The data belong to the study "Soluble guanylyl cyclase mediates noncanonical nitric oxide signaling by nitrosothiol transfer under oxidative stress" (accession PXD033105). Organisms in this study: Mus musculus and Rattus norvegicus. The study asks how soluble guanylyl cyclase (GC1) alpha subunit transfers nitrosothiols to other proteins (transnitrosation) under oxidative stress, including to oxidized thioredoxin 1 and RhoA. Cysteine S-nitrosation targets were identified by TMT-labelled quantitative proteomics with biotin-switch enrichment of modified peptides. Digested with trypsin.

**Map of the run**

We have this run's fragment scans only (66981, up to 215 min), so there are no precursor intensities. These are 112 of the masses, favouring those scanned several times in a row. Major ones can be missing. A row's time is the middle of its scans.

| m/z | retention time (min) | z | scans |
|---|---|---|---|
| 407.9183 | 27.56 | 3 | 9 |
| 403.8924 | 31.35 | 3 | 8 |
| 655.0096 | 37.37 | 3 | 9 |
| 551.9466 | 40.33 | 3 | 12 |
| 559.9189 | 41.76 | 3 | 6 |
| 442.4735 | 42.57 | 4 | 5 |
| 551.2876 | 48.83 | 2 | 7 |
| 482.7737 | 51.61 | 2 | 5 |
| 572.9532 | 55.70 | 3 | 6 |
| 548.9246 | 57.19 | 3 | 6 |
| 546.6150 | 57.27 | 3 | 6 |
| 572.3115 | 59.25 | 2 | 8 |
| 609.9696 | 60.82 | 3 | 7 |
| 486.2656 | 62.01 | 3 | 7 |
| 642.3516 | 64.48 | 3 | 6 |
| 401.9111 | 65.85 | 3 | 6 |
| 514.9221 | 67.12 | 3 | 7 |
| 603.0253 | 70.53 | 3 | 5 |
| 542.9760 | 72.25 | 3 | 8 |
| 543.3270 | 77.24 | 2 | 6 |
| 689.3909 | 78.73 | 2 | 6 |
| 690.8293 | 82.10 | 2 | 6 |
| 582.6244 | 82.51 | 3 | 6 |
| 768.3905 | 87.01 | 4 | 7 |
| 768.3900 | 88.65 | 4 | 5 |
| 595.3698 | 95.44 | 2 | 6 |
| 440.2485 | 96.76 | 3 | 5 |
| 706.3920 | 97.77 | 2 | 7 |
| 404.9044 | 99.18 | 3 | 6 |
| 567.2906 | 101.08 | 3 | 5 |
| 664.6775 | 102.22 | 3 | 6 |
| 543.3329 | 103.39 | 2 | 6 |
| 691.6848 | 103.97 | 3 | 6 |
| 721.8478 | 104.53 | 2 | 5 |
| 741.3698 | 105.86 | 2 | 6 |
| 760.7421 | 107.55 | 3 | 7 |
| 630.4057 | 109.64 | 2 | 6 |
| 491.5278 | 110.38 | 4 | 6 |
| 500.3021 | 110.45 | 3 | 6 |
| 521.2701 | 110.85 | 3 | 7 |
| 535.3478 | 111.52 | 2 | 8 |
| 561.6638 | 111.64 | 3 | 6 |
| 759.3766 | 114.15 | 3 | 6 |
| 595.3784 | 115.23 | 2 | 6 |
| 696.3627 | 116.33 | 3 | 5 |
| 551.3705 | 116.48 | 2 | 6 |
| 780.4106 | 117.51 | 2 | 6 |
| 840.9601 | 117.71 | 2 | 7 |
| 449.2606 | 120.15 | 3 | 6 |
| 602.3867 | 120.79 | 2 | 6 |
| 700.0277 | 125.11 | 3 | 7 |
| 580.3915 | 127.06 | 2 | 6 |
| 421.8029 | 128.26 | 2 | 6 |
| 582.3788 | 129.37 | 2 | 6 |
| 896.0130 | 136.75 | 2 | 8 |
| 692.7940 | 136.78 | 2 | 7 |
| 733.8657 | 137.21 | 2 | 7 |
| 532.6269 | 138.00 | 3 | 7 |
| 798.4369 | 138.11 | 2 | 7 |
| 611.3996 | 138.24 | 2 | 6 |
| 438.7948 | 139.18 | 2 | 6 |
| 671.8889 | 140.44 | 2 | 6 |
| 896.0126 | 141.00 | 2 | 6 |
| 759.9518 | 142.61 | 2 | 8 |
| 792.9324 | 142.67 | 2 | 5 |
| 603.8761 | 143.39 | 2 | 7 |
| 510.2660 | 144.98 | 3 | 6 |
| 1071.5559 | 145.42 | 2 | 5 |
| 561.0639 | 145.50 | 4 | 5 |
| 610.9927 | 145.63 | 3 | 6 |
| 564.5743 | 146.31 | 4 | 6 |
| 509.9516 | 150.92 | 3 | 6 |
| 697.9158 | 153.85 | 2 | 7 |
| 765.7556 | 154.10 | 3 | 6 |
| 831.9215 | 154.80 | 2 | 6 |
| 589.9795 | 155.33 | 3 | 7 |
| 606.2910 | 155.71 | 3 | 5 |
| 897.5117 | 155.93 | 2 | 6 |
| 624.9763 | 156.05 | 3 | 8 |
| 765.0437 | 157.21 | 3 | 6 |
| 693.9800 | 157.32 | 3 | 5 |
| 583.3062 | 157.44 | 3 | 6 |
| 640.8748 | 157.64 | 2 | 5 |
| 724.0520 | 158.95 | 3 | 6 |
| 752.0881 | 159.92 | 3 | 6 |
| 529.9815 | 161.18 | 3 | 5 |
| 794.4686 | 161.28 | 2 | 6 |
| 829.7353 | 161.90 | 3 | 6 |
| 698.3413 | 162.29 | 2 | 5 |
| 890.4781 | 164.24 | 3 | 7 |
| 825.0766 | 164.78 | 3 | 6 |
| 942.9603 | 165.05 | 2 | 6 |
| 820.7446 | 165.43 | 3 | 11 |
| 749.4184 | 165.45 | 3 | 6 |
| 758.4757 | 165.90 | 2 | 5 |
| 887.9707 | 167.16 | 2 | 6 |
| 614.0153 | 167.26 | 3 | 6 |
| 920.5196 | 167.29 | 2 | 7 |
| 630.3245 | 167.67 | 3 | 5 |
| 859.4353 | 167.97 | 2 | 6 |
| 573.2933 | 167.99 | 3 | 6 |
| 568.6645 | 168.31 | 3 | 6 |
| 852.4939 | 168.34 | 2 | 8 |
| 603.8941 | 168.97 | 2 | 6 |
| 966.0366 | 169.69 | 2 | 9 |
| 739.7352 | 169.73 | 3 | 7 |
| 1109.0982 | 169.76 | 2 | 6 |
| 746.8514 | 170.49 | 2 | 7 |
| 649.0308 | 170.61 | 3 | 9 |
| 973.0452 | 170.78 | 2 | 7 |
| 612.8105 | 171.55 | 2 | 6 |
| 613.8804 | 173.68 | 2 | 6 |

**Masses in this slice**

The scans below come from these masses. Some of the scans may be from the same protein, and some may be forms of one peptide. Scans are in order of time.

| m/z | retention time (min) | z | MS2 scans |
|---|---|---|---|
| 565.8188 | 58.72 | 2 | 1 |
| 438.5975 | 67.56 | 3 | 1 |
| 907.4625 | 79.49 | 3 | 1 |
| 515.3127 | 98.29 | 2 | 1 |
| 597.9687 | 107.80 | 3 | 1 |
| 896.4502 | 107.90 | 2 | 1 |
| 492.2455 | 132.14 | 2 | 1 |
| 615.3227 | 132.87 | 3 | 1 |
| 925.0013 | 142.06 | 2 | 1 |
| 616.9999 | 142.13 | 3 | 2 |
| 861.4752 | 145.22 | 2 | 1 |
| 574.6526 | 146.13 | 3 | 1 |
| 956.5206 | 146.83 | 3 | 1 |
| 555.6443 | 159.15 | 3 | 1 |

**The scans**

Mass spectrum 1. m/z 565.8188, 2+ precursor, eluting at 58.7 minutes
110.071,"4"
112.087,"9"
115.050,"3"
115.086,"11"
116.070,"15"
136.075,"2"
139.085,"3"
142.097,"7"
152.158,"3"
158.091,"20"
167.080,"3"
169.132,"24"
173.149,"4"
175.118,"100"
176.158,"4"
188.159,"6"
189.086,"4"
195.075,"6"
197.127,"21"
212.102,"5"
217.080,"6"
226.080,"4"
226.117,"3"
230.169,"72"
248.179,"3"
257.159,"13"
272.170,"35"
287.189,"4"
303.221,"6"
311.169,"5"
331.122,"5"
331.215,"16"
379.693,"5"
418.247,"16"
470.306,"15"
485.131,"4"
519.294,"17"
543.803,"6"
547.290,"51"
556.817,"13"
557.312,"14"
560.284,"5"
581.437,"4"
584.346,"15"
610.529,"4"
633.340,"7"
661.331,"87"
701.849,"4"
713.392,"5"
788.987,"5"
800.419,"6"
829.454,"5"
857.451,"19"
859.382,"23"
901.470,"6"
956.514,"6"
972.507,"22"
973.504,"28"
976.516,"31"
First choice: [+229.1629]-TSENPVVR
Estimated probability: 99%
Peak annotations: 112.087: Imm-R-17 | 158.091: y1-17 | 169.132: int. PV-28 | 175.118: y1 | 189.086: int. SE-28 | 197.127: int. PV | 212.102: int. NP | 217.080: int. SE | 230.169: tag ion | 257.159: y2-17 | 303.221: a1 | 311.169: int. NPV | 331.122: int. SEN | 331.215: b1 | 418.247: b2 | 470.306: y4 | 519.294: a3 | 547.290: b3 | 556.817: prec-18^2+ | 557.312: prec-17^2+ | 584.346: y5 | 633.340: a4 | 661.331: b4 | 713.392: y6 | 800.419: y7 | 829.454: a6 | 857.451: b6 | 956.514: b7

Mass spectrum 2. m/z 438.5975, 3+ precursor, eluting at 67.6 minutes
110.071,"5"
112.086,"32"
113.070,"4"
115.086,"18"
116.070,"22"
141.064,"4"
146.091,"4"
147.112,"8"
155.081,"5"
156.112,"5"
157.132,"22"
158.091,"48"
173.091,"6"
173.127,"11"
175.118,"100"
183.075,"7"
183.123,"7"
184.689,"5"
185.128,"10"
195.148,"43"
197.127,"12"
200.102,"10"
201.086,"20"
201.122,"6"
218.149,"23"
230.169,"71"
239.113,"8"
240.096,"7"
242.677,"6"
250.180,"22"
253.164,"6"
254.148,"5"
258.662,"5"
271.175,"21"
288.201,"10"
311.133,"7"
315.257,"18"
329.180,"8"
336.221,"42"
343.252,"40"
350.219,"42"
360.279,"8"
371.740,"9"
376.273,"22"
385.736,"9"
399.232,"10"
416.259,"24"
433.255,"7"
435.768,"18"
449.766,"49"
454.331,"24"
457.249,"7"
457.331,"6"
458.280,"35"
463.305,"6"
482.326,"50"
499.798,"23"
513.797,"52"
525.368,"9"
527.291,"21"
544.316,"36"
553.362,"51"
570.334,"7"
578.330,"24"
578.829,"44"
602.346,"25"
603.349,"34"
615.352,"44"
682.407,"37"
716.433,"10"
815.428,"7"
First choice: [+229.1629]-LRAEAQQLR
Estimated probability: 99%
Peak annotations: 112.086: Imm-R-17 | 158.091: y1-17 | 173.091: int. AE-28 | 175.118: y1 | 183.075: int. AE-18 | 200.102: int. AQ | 201.086: int. AE | 230.169: tag ion | 250.180: b2^2+ | 271.175: y2-17 | 288.201: y2 | 315.257: a1 | 343.252: b1 | 350.219: b4^2+ | 385.736: b5^2+ | 399.232: y3-17 | 416.259: y3 | 449.766: b6^2+ | 482.326: b2-17 | 513.797: b7^2+ | 527.291: y4-17 | 544.316: y4 | 553.362: b3-17 | 570.334: b8^2+ | 615.352: y5 | 682.407: b4-17 | 815.428: y7

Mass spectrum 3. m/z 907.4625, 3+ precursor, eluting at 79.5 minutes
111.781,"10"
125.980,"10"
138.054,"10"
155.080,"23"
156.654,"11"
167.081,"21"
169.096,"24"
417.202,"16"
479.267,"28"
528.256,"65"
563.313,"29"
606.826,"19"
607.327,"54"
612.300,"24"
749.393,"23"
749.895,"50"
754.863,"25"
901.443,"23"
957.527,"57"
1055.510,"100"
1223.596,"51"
First choice: [+229.1629]-RSSGTAPAPASPSTPAPGPGGEAESVR
Estimated probability: 60%
Peak annotations: 155.080: int. PG | 169.096: int. AP | 479.267: b8^2+ | 528.256: y11^2+ | 563.313: b10^2+ | 606.826: b11^2+ | 612.300: y13^2+ | 749.393: b14^2+ | 754.863: y16^2+ | 901.443: y9 | 957.527: b8 | 1055.510: y11 | 1223.596: y13

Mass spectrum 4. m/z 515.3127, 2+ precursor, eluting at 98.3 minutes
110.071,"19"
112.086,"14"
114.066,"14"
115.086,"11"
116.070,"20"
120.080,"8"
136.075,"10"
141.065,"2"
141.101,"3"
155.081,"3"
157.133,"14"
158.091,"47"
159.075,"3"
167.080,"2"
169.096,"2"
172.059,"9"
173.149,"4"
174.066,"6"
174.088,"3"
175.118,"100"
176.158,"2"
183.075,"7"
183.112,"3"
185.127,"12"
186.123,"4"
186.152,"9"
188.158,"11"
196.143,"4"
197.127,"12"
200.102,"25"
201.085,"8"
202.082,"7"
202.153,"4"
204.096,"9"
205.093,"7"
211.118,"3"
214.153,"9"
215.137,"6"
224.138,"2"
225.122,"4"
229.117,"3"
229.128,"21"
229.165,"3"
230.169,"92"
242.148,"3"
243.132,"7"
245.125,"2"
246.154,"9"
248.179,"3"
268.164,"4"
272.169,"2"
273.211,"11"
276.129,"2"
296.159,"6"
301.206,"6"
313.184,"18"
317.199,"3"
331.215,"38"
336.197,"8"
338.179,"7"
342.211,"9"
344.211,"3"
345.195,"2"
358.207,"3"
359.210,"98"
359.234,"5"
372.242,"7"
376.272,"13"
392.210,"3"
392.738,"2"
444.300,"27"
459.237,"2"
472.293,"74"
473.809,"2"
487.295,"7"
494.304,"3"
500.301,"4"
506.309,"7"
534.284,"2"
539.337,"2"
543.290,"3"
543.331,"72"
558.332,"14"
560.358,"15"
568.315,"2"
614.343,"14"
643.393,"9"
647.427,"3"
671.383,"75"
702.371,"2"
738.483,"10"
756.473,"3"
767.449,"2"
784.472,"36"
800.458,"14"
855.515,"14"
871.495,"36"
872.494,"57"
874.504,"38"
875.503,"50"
First choice: [+229.1629]-ELAQLAR
Estimated probability: 70%
Other possibilities: [+229.1629]-EIAQLAR (25%)
The sequence fits with Ile and with Leu.
Peak annotations (best match): 112.086: Imm-R-17 | 157.133: int. LA-28 | 158.091: y1-17 | 175.118: y1 | 185.127: int. LA | 200.102: int. AQ | 214.153: int. QL-28 | 229.128: y2-17 | 230.169: tag ion | 242.148: int. QL | 246.154: y2 | 313.184: int. LAQ | 331.215: a1 | 342.211: y3-17 | 359.210: b1 | 359.234: y3 | 444.300: a2 | 472.293: b2 | 487.295: y4 | 506.309: prec-18^2+ | 543.331: b3 | 558.332: y5 | 643.393: a4 | 671.383: b4 | 756.473: a5 | 767.449: b5-17 | 784.472: b5 | 855.515: b6

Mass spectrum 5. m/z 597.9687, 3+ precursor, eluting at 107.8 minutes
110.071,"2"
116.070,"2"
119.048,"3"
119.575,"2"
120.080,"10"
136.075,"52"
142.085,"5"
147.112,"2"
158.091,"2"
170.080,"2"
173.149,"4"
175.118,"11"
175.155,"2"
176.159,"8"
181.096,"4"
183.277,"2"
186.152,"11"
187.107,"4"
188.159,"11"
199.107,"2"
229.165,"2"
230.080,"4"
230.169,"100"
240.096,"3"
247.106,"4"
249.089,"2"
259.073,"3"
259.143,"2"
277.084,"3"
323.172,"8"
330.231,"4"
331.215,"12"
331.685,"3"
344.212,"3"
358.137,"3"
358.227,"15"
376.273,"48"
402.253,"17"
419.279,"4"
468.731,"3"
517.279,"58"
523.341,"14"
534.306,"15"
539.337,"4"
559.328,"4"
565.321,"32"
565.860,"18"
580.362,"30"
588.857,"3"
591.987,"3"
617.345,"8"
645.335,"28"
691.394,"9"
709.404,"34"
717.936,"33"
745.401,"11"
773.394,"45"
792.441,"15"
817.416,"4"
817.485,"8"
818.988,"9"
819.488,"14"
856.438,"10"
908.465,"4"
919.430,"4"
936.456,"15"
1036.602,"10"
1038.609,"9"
First choice: [+229.1629]-TADQQYM[+15.9949]EGFK[+229.1629]
Estimated probability: 99%
Peak annotations: 120.080: Imm-F | 136.075: Imm-Y | 230.169: tag ion | 249.089: int. M[+15.9949]E-28 | 259.073: int. M[+15.9949]E-18 | 277.084: int. M[+15.9949]E | 331.215: b1 | 376.273: y1 | 402.253: b2 | 517.279: b3 | 523.341: y2 | 580.362: y3 | 617.345: a4 | 645.335: b4 | 691.394: y4-18 | 709.404: y4 | 745.401: a5 | 773.394: b5 | 792.441: y5-64 | 856.438: y5 | 908.465: a6 | 919.430: b6-17 | 936.456: b6

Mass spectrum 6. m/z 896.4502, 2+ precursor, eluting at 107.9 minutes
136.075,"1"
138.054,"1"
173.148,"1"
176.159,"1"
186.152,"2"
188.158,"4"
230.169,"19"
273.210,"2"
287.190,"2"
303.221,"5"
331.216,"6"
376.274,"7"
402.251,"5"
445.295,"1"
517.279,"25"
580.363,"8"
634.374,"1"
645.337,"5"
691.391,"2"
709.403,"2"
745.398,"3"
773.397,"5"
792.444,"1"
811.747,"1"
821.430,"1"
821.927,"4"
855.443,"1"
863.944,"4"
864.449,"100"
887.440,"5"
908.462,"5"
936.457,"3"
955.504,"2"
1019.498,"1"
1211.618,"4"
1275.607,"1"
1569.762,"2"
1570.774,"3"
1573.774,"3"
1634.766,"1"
Same neutral mass as scan 5, at another charge and at about the same time. Recurring here: that scan's b2, b3, b4, b5, b6, y1, y3 and y4.
First choice: [+229.1629]-TADQQYM[+15.9949]EGFK[+229.1629]
Estimated probability: 99%
Peak annotations: 136.075: Imm-Y | 230.169: tag ion | 303.221: a1 | 331.216: b1 | 376.274: y1 | 402.251: b2 | 517.279: b3 | 580.363: y3 | 645.337: b4 | 691.391: y4-18 | 709.403: y4 | 745.398: a5 | 773.397: b5 | 792.444: y5-64 | 864.449: prec-64^2+ | 887.440: prec-18^2+ | 908.462: a6 | 936.457: b6 | 955.504: y6-64 | 1019.498: y6 | 1211.618: y8-64 | 1275.607: y8

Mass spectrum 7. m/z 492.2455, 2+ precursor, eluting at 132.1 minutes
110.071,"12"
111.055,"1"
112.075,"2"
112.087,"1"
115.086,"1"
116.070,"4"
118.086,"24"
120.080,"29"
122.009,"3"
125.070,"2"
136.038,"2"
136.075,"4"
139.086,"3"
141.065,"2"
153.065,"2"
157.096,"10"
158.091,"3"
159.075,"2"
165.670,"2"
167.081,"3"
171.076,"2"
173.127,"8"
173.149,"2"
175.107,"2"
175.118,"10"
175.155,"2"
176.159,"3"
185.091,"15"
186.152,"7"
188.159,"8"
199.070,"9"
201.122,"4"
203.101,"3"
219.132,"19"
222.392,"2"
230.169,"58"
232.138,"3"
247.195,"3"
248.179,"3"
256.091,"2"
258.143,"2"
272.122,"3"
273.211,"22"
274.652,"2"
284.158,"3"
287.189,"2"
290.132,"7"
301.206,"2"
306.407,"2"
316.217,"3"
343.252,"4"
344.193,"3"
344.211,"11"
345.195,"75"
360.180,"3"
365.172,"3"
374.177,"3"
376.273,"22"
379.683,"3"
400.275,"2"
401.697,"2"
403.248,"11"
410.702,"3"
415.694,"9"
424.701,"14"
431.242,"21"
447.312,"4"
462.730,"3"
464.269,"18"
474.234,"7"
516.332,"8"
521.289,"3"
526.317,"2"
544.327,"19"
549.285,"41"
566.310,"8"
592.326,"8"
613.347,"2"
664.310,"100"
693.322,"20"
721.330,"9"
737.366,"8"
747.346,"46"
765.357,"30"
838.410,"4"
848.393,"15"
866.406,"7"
First choice: [+229.1629]-DFGDTTV
Estimated probability: 98%
Peak annotations: 118.086: y1 | 120.080: Imm-F | 175.107: int. TT-28 | 185.091: int. TT-18 | 201.122: y2-18 | 203.101: int. TT | 219.132: y2 | 230.169: tag ion | 345.195: b1 | 464.269: a2 | 521.289: a3 | 549.285: b3 | 664.310: b4 | 737.366: a5 | 747.346: b5-18 | 765.357: b5 | 838.410: a6 | 848.393: b6-18 | 866.406: b6

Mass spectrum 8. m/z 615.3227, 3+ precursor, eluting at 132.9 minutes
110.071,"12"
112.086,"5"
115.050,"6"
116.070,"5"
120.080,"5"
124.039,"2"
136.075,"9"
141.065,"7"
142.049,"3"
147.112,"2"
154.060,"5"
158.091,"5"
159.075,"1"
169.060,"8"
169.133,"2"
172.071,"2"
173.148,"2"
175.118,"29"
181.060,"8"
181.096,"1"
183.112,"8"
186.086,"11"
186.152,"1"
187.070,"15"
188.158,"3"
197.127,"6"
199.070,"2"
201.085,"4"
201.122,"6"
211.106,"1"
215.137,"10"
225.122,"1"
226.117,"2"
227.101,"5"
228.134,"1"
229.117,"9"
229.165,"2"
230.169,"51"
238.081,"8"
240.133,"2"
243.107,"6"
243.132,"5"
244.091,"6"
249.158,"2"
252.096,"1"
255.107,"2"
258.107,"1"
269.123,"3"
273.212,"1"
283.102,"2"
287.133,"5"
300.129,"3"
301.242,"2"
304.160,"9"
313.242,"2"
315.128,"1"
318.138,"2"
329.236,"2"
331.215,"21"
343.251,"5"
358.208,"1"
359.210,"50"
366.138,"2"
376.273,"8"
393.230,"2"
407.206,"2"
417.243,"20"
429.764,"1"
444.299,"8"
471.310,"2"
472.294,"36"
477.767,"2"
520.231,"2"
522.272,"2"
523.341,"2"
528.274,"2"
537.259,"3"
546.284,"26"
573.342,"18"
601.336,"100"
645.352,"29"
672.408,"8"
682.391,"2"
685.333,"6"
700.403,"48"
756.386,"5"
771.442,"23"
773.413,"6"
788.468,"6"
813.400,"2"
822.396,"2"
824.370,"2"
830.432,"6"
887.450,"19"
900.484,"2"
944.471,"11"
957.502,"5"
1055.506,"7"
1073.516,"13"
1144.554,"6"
First choice: [+229.1629]-ELEVAEGGGQVELER
Estimated probability: 99%
Peak annotations: 112.086: Imm-R-17 | 115.050: int. GG | 158.091: y1-17 | 159.075: int. EG-28 | 169.060: int. EG-18 | 172.071: int. GGG | 175.118: y1 | 186.086: int. GQ | 187.070: int. EG | 201.085: int. AE | 201.122: int. EV-28 | 211.106: int. EV-18 | 215.137: int. LE-28 | 225.122: int. LE-18 | 228.134: int. QV | 229.117: int. EV | 230.169: tag ion | 243.107: int. GGQ | 243.132: int. LE | 244.091: int. EGG | 258.107: int. AEG | 287.133: y2-17 | 300.129: int. GGGQ | 304.160: y2 | 315.128: int. AEGG | 331.215: a1 | 359.210: b1 | 407.206: y7-17^2+ | 417.243: y3 | 444.299: a2 | 472.294: b2 | 528.274: y4-18 | 537.259: y10^2+ | 546.284: y4 | 573.342: a3 | 601.336: b3 | 645.352: y5 | 672.408: a4 | 682.391: b4-18 | 700.403: b4 | 756.386: y6-17 | 771.442: b5 | 773.413: y6 | 813.400: y7-17 | 830.432: y7 | 887.450: y8 | 900.484: b6 | 944.471: y9 | 957.502: b7 | 1055.506: y10-18 | 1073.516: y10 | 1144.554: y11

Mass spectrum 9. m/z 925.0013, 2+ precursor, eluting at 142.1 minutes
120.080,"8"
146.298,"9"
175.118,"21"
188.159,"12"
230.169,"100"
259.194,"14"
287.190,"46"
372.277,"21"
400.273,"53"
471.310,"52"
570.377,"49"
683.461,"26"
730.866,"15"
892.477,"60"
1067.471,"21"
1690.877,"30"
First choice: [+229.1629]-GIAVIVTGQGEQYER
Estimated probability: 99%
Peak annotations: 175.118: y1 | 230.169: tag ion | 259.194: a1 | 287.190: b1 | 372.277: a2 | 400.273: b2 | 471.310: b3 | 570.377: b4 | 683.461: b5 | 1067.471: y9

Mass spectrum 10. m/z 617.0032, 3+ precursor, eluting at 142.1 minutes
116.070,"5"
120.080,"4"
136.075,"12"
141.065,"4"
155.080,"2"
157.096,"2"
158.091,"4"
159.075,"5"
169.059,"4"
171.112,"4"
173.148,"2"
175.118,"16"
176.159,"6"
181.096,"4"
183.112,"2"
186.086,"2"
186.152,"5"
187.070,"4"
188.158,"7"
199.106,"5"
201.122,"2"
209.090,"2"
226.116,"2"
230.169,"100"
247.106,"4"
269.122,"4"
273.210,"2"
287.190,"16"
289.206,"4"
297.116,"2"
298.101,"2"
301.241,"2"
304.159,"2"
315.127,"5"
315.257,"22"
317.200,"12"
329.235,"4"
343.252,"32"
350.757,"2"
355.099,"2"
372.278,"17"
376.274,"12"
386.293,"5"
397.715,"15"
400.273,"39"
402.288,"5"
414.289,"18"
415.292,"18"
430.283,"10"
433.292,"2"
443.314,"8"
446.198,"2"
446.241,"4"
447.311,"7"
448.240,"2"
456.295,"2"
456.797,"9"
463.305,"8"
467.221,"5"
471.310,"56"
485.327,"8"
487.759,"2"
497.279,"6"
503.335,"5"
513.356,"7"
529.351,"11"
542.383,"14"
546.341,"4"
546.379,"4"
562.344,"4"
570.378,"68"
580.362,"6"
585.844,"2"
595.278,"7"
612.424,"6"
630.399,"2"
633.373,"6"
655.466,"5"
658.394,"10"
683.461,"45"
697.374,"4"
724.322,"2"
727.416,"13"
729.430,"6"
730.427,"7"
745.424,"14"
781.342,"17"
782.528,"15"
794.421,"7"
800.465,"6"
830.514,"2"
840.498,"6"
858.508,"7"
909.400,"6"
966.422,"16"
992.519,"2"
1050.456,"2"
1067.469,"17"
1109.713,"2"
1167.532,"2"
The same neutral mass as scan 9, in a different charge state and at about the same time. Recurring here: scan 9's b1, b2, b3, b4, b5, y1 and y9.
First choice: [+229.1629]-GIAVIVTGQGEQYER
Estimated probability: 99%
Peak annotations: 136.075: Imm-Y | 158.091: y1-17 | 175.118: y1 | 230.169: tag ion | 287.190: b1 | 297.116: int. QGE-18 | 304.159: y2 | 315.127: int. QGE | 372.278: a2 | 400.273: b2 | 443.314: a3 | 446.198: y7-18^2+ | 467.221: y3 | 471.310: b3 | 542.383: a4 | 570.378: b4 | 595.278: y4 | 655.466: a5 | 683.461: b5 | 724.322: y5 | 781.342: y6 | 782.528: b6 | 909.400: y7 | 966.422: y8 | 1067.469: y9

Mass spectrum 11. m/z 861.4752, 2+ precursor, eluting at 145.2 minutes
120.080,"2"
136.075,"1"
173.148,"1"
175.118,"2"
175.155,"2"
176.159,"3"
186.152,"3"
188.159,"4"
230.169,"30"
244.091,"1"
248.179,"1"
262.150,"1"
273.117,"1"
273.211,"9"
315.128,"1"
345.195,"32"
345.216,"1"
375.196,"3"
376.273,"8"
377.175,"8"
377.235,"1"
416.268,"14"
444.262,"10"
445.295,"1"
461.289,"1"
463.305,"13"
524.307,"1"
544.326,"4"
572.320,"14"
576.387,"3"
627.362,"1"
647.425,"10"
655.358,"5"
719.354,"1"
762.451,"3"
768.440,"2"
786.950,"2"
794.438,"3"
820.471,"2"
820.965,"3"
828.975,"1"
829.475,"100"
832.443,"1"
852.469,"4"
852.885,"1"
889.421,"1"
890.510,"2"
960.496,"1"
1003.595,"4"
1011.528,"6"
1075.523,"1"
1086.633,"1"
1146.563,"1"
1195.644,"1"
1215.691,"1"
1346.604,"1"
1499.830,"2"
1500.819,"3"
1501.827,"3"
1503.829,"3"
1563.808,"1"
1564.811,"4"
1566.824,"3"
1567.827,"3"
First choice: [+229.1629]-DVQM[+15.9949]LQDAISK[+229.1629]
Estimated probability: 99%
Peak annotations: 230.169: tag ion | 315.128: int. QDA | 345.195: b1 | 376.273: y1 | 416.268: a2 | 444.262: b2 | 445.295: y2-18 | 463.305: y2 | 544.326: a3 | 572.320: b3 | 576.387: y3 | 647.425: y4 | 655.358: b4-64 | 719.354: b4 | 762.451: y5 | 768.440: b5-64 | 829.475: prec-64^2+ | 832.443: b5 | 852.469: prec-18^2+ | 890.510: y6 | 960.496: b6 | 1003.595: y7 | 1011.528: b7-64 | 1075.523: b7 | 1086.633: y8-64 | 1146.563: b8 | 1195.644: b9-64

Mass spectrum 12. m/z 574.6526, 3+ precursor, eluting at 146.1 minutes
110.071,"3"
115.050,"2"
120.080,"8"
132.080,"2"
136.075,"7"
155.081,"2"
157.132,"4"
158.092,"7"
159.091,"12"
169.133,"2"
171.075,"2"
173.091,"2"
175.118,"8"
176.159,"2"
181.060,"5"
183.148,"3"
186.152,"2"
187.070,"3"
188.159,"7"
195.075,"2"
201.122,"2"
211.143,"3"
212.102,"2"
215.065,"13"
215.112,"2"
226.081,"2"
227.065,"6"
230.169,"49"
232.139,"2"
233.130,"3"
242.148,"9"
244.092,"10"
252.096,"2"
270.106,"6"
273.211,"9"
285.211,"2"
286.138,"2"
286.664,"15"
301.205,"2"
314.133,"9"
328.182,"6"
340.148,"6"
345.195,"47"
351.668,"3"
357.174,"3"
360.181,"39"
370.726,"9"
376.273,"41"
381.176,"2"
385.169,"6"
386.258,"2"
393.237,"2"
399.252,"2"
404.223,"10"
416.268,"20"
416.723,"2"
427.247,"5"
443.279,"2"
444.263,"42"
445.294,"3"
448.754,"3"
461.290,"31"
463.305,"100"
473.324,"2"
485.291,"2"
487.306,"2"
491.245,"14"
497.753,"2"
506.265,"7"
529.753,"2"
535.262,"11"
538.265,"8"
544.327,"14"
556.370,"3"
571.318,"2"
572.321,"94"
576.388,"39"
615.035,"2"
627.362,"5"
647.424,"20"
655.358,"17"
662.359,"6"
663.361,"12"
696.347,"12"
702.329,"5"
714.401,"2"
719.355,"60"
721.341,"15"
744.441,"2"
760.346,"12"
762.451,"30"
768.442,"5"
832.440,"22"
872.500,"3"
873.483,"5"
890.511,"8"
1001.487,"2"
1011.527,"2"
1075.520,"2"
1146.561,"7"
Same neutral mass as scan 11, at another charge. Recurring here: that scan's b7, b8, y1, y2, y3, y4, y5 and y6.
First choice: [+229.1629]-DVQM[+15.9949]LQDAISK[+229.1629]
Estimated probability: 99%
Peak annotations: 187.070: int. DA | 201.122: int. IS | 230.169: tag ion | 242.148: int. LQ | 244.092: int. QD | 345.195: b1 | 357.174: int. LQD | 376.273: y1 | 416.268: a2 | 444.263: b2 | 445.294: y2-18 | 463.305: y2 | 544.327: a3 | 572.321: b3 | 576.388: y3 | 647.424: y4 | 655.358: b4-64 | 702.329: b4-17 | 719.355: b4 | 744.441: y5-18 | 762.451: y5 | 768.442: b5-64 | 832.440: b5 | 872.500: y6-18 | 873.483: y6-17 | 890.511: y6 | 1011.527: b7-64 | 1075.520: b7 | 1146.561: b8

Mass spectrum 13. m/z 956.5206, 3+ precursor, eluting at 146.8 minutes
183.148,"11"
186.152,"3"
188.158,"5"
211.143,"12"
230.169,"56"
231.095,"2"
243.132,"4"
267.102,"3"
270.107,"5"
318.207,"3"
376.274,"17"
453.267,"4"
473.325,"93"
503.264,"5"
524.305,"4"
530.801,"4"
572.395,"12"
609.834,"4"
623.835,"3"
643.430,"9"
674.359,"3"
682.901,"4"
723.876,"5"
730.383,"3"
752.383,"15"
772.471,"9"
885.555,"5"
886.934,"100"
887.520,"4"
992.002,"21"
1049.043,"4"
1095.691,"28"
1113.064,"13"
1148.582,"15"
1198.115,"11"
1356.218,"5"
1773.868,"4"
First choice: [+229.1629]-SGEAK[+229.1629]EGEEAGPGDPLLEAVPK[+229.1629]
Estimated probability: 99%
Peak annotations: 183.148: int. PL-28 | 211.143: int. PL | 230.169: tag ion | 243.132: int. LE | 270.107: int. PGD | 376.274: y1 | 453.267: int. PLLE | 473.325: y2 | 503.264: b3 | 524.305: int. PLLEA | 530.801: b6^2+ | 572.395: y3 | 623.835: b8^2+ | 643.430: y4 | 682.901: y11^2+ | 723.876: b10^2+ | 752.383: b11^2+ | 772.471: y5 | 885.555: y6 | 886.934: b14^2+ | 992.002: b16^2+ | 1095.691: y8 | 1113.064: b18^2+ | 1148.582: b19^2+ | 1198.115: b20^2+

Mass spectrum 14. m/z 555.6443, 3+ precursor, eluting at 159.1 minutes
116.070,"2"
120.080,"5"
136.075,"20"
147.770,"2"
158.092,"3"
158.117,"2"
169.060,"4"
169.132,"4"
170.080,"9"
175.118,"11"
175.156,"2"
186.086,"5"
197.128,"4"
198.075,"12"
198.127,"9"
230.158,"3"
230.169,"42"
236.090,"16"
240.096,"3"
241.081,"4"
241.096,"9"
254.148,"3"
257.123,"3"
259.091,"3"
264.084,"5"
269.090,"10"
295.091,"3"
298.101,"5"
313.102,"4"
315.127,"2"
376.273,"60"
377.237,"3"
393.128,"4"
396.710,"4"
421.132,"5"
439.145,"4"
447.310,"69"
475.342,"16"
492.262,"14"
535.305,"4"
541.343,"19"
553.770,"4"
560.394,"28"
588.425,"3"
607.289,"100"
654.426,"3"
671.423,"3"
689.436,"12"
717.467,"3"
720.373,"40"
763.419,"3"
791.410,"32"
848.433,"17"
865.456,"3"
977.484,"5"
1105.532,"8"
First choice: [+229.1629]-FDDIAGQELAK[+229.1629]
Estimated probability: 99%
Peak annotations: 120.080: Imm-F | 158.092: int. GQ-28 | 186.086: int. GQ | 230.169: tag ion | 257.123: int. AGQ | 315.127: int. GQE | 376.273: y1 | 377.237: b1 | 447.310: y2 | 492.262: b2 | 560.394: y3 | 607.289: b3 | 671.423: y4-18 | 689.436: y4 | 720.373: b4 | 763.419: a5 | 791.410: b5 | 848.433: b6 | 1105.532: b8

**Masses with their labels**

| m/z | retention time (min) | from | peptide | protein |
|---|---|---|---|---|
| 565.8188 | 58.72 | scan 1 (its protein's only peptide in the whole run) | [+229.1629]-TSENPVVR | Bmp2k (rests on one peptide) |
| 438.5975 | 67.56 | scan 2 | [+229.1629]-LRAEAQQLR | Cdc37 |
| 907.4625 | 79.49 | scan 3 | [+229.1629]-RSSGTAPAPASPSTPAPGPGGEAESVR (uncertain) | Spast, if the peptide is right |
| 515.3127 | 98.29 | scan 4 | [+229.1629]-ELAQLAR (I or L uncertain) | Spast (or a close relative) |
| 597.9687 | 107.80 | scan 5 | [+229.1629]-TADQQYM[+15.9949]EGFK[+229.1629] | Cdc37 |
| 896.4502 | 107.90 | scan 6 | [+229.1629]-TADQQYM[+15.9949]EGFK[+229.1629] | Cdc37 |
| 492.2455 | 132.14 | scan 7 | [+229.1629]-DFGDTTV | Spast |
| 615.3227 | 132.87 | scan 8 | [+229.1629]-ELEVAEGGGQVELER | Cdc37 |
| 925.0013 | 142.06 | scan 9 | [+229.1629]-GIAVIVTGQGEQYER | Spast |
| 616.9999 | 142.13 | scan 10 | [+229.1629]-GIAVIVTGQGEQYER | Spast |
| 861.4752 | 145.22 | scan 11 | [+229.1629]-DVQM[+15.9949]LQDAISK[+229.1629] | Cdc37 |
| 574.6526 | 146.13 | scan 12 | [+229.1629]-DVQM[+15.9949]LQDAISK[+229.1629] | Cdc37 |
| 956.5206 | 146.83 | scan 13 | [+229.1629]-SGEAK[+229.1629]EGEEAGPGDPLLEAVPK[+229.1629] | Cdc37 |
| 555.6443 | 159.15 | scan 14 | [+229.1629]-FDDIAGQELAK[+229.1629] | Spast |

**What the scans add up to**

- Scans 2, 5, 6, 8, 11, 12 and 13: 5 peptides of Hsp90 co-chaperone Cdc37 (Cdc37, Q63692, Rattus norvegicus). These scans cover residues 70-93, 244-254, 314-324 and 349-370 of its 379 residues.
- Scans 4, 7, 9, 10 and 14: 4 peptides of Spastin (Spast, B2RYN7, Rattus norvegicus). These scans cover residues 156-170, 306-316, 498-504 and 575-581 of its 581 residues. 1 of the peptides could also come from a close relative. Scan 3 may belong here too.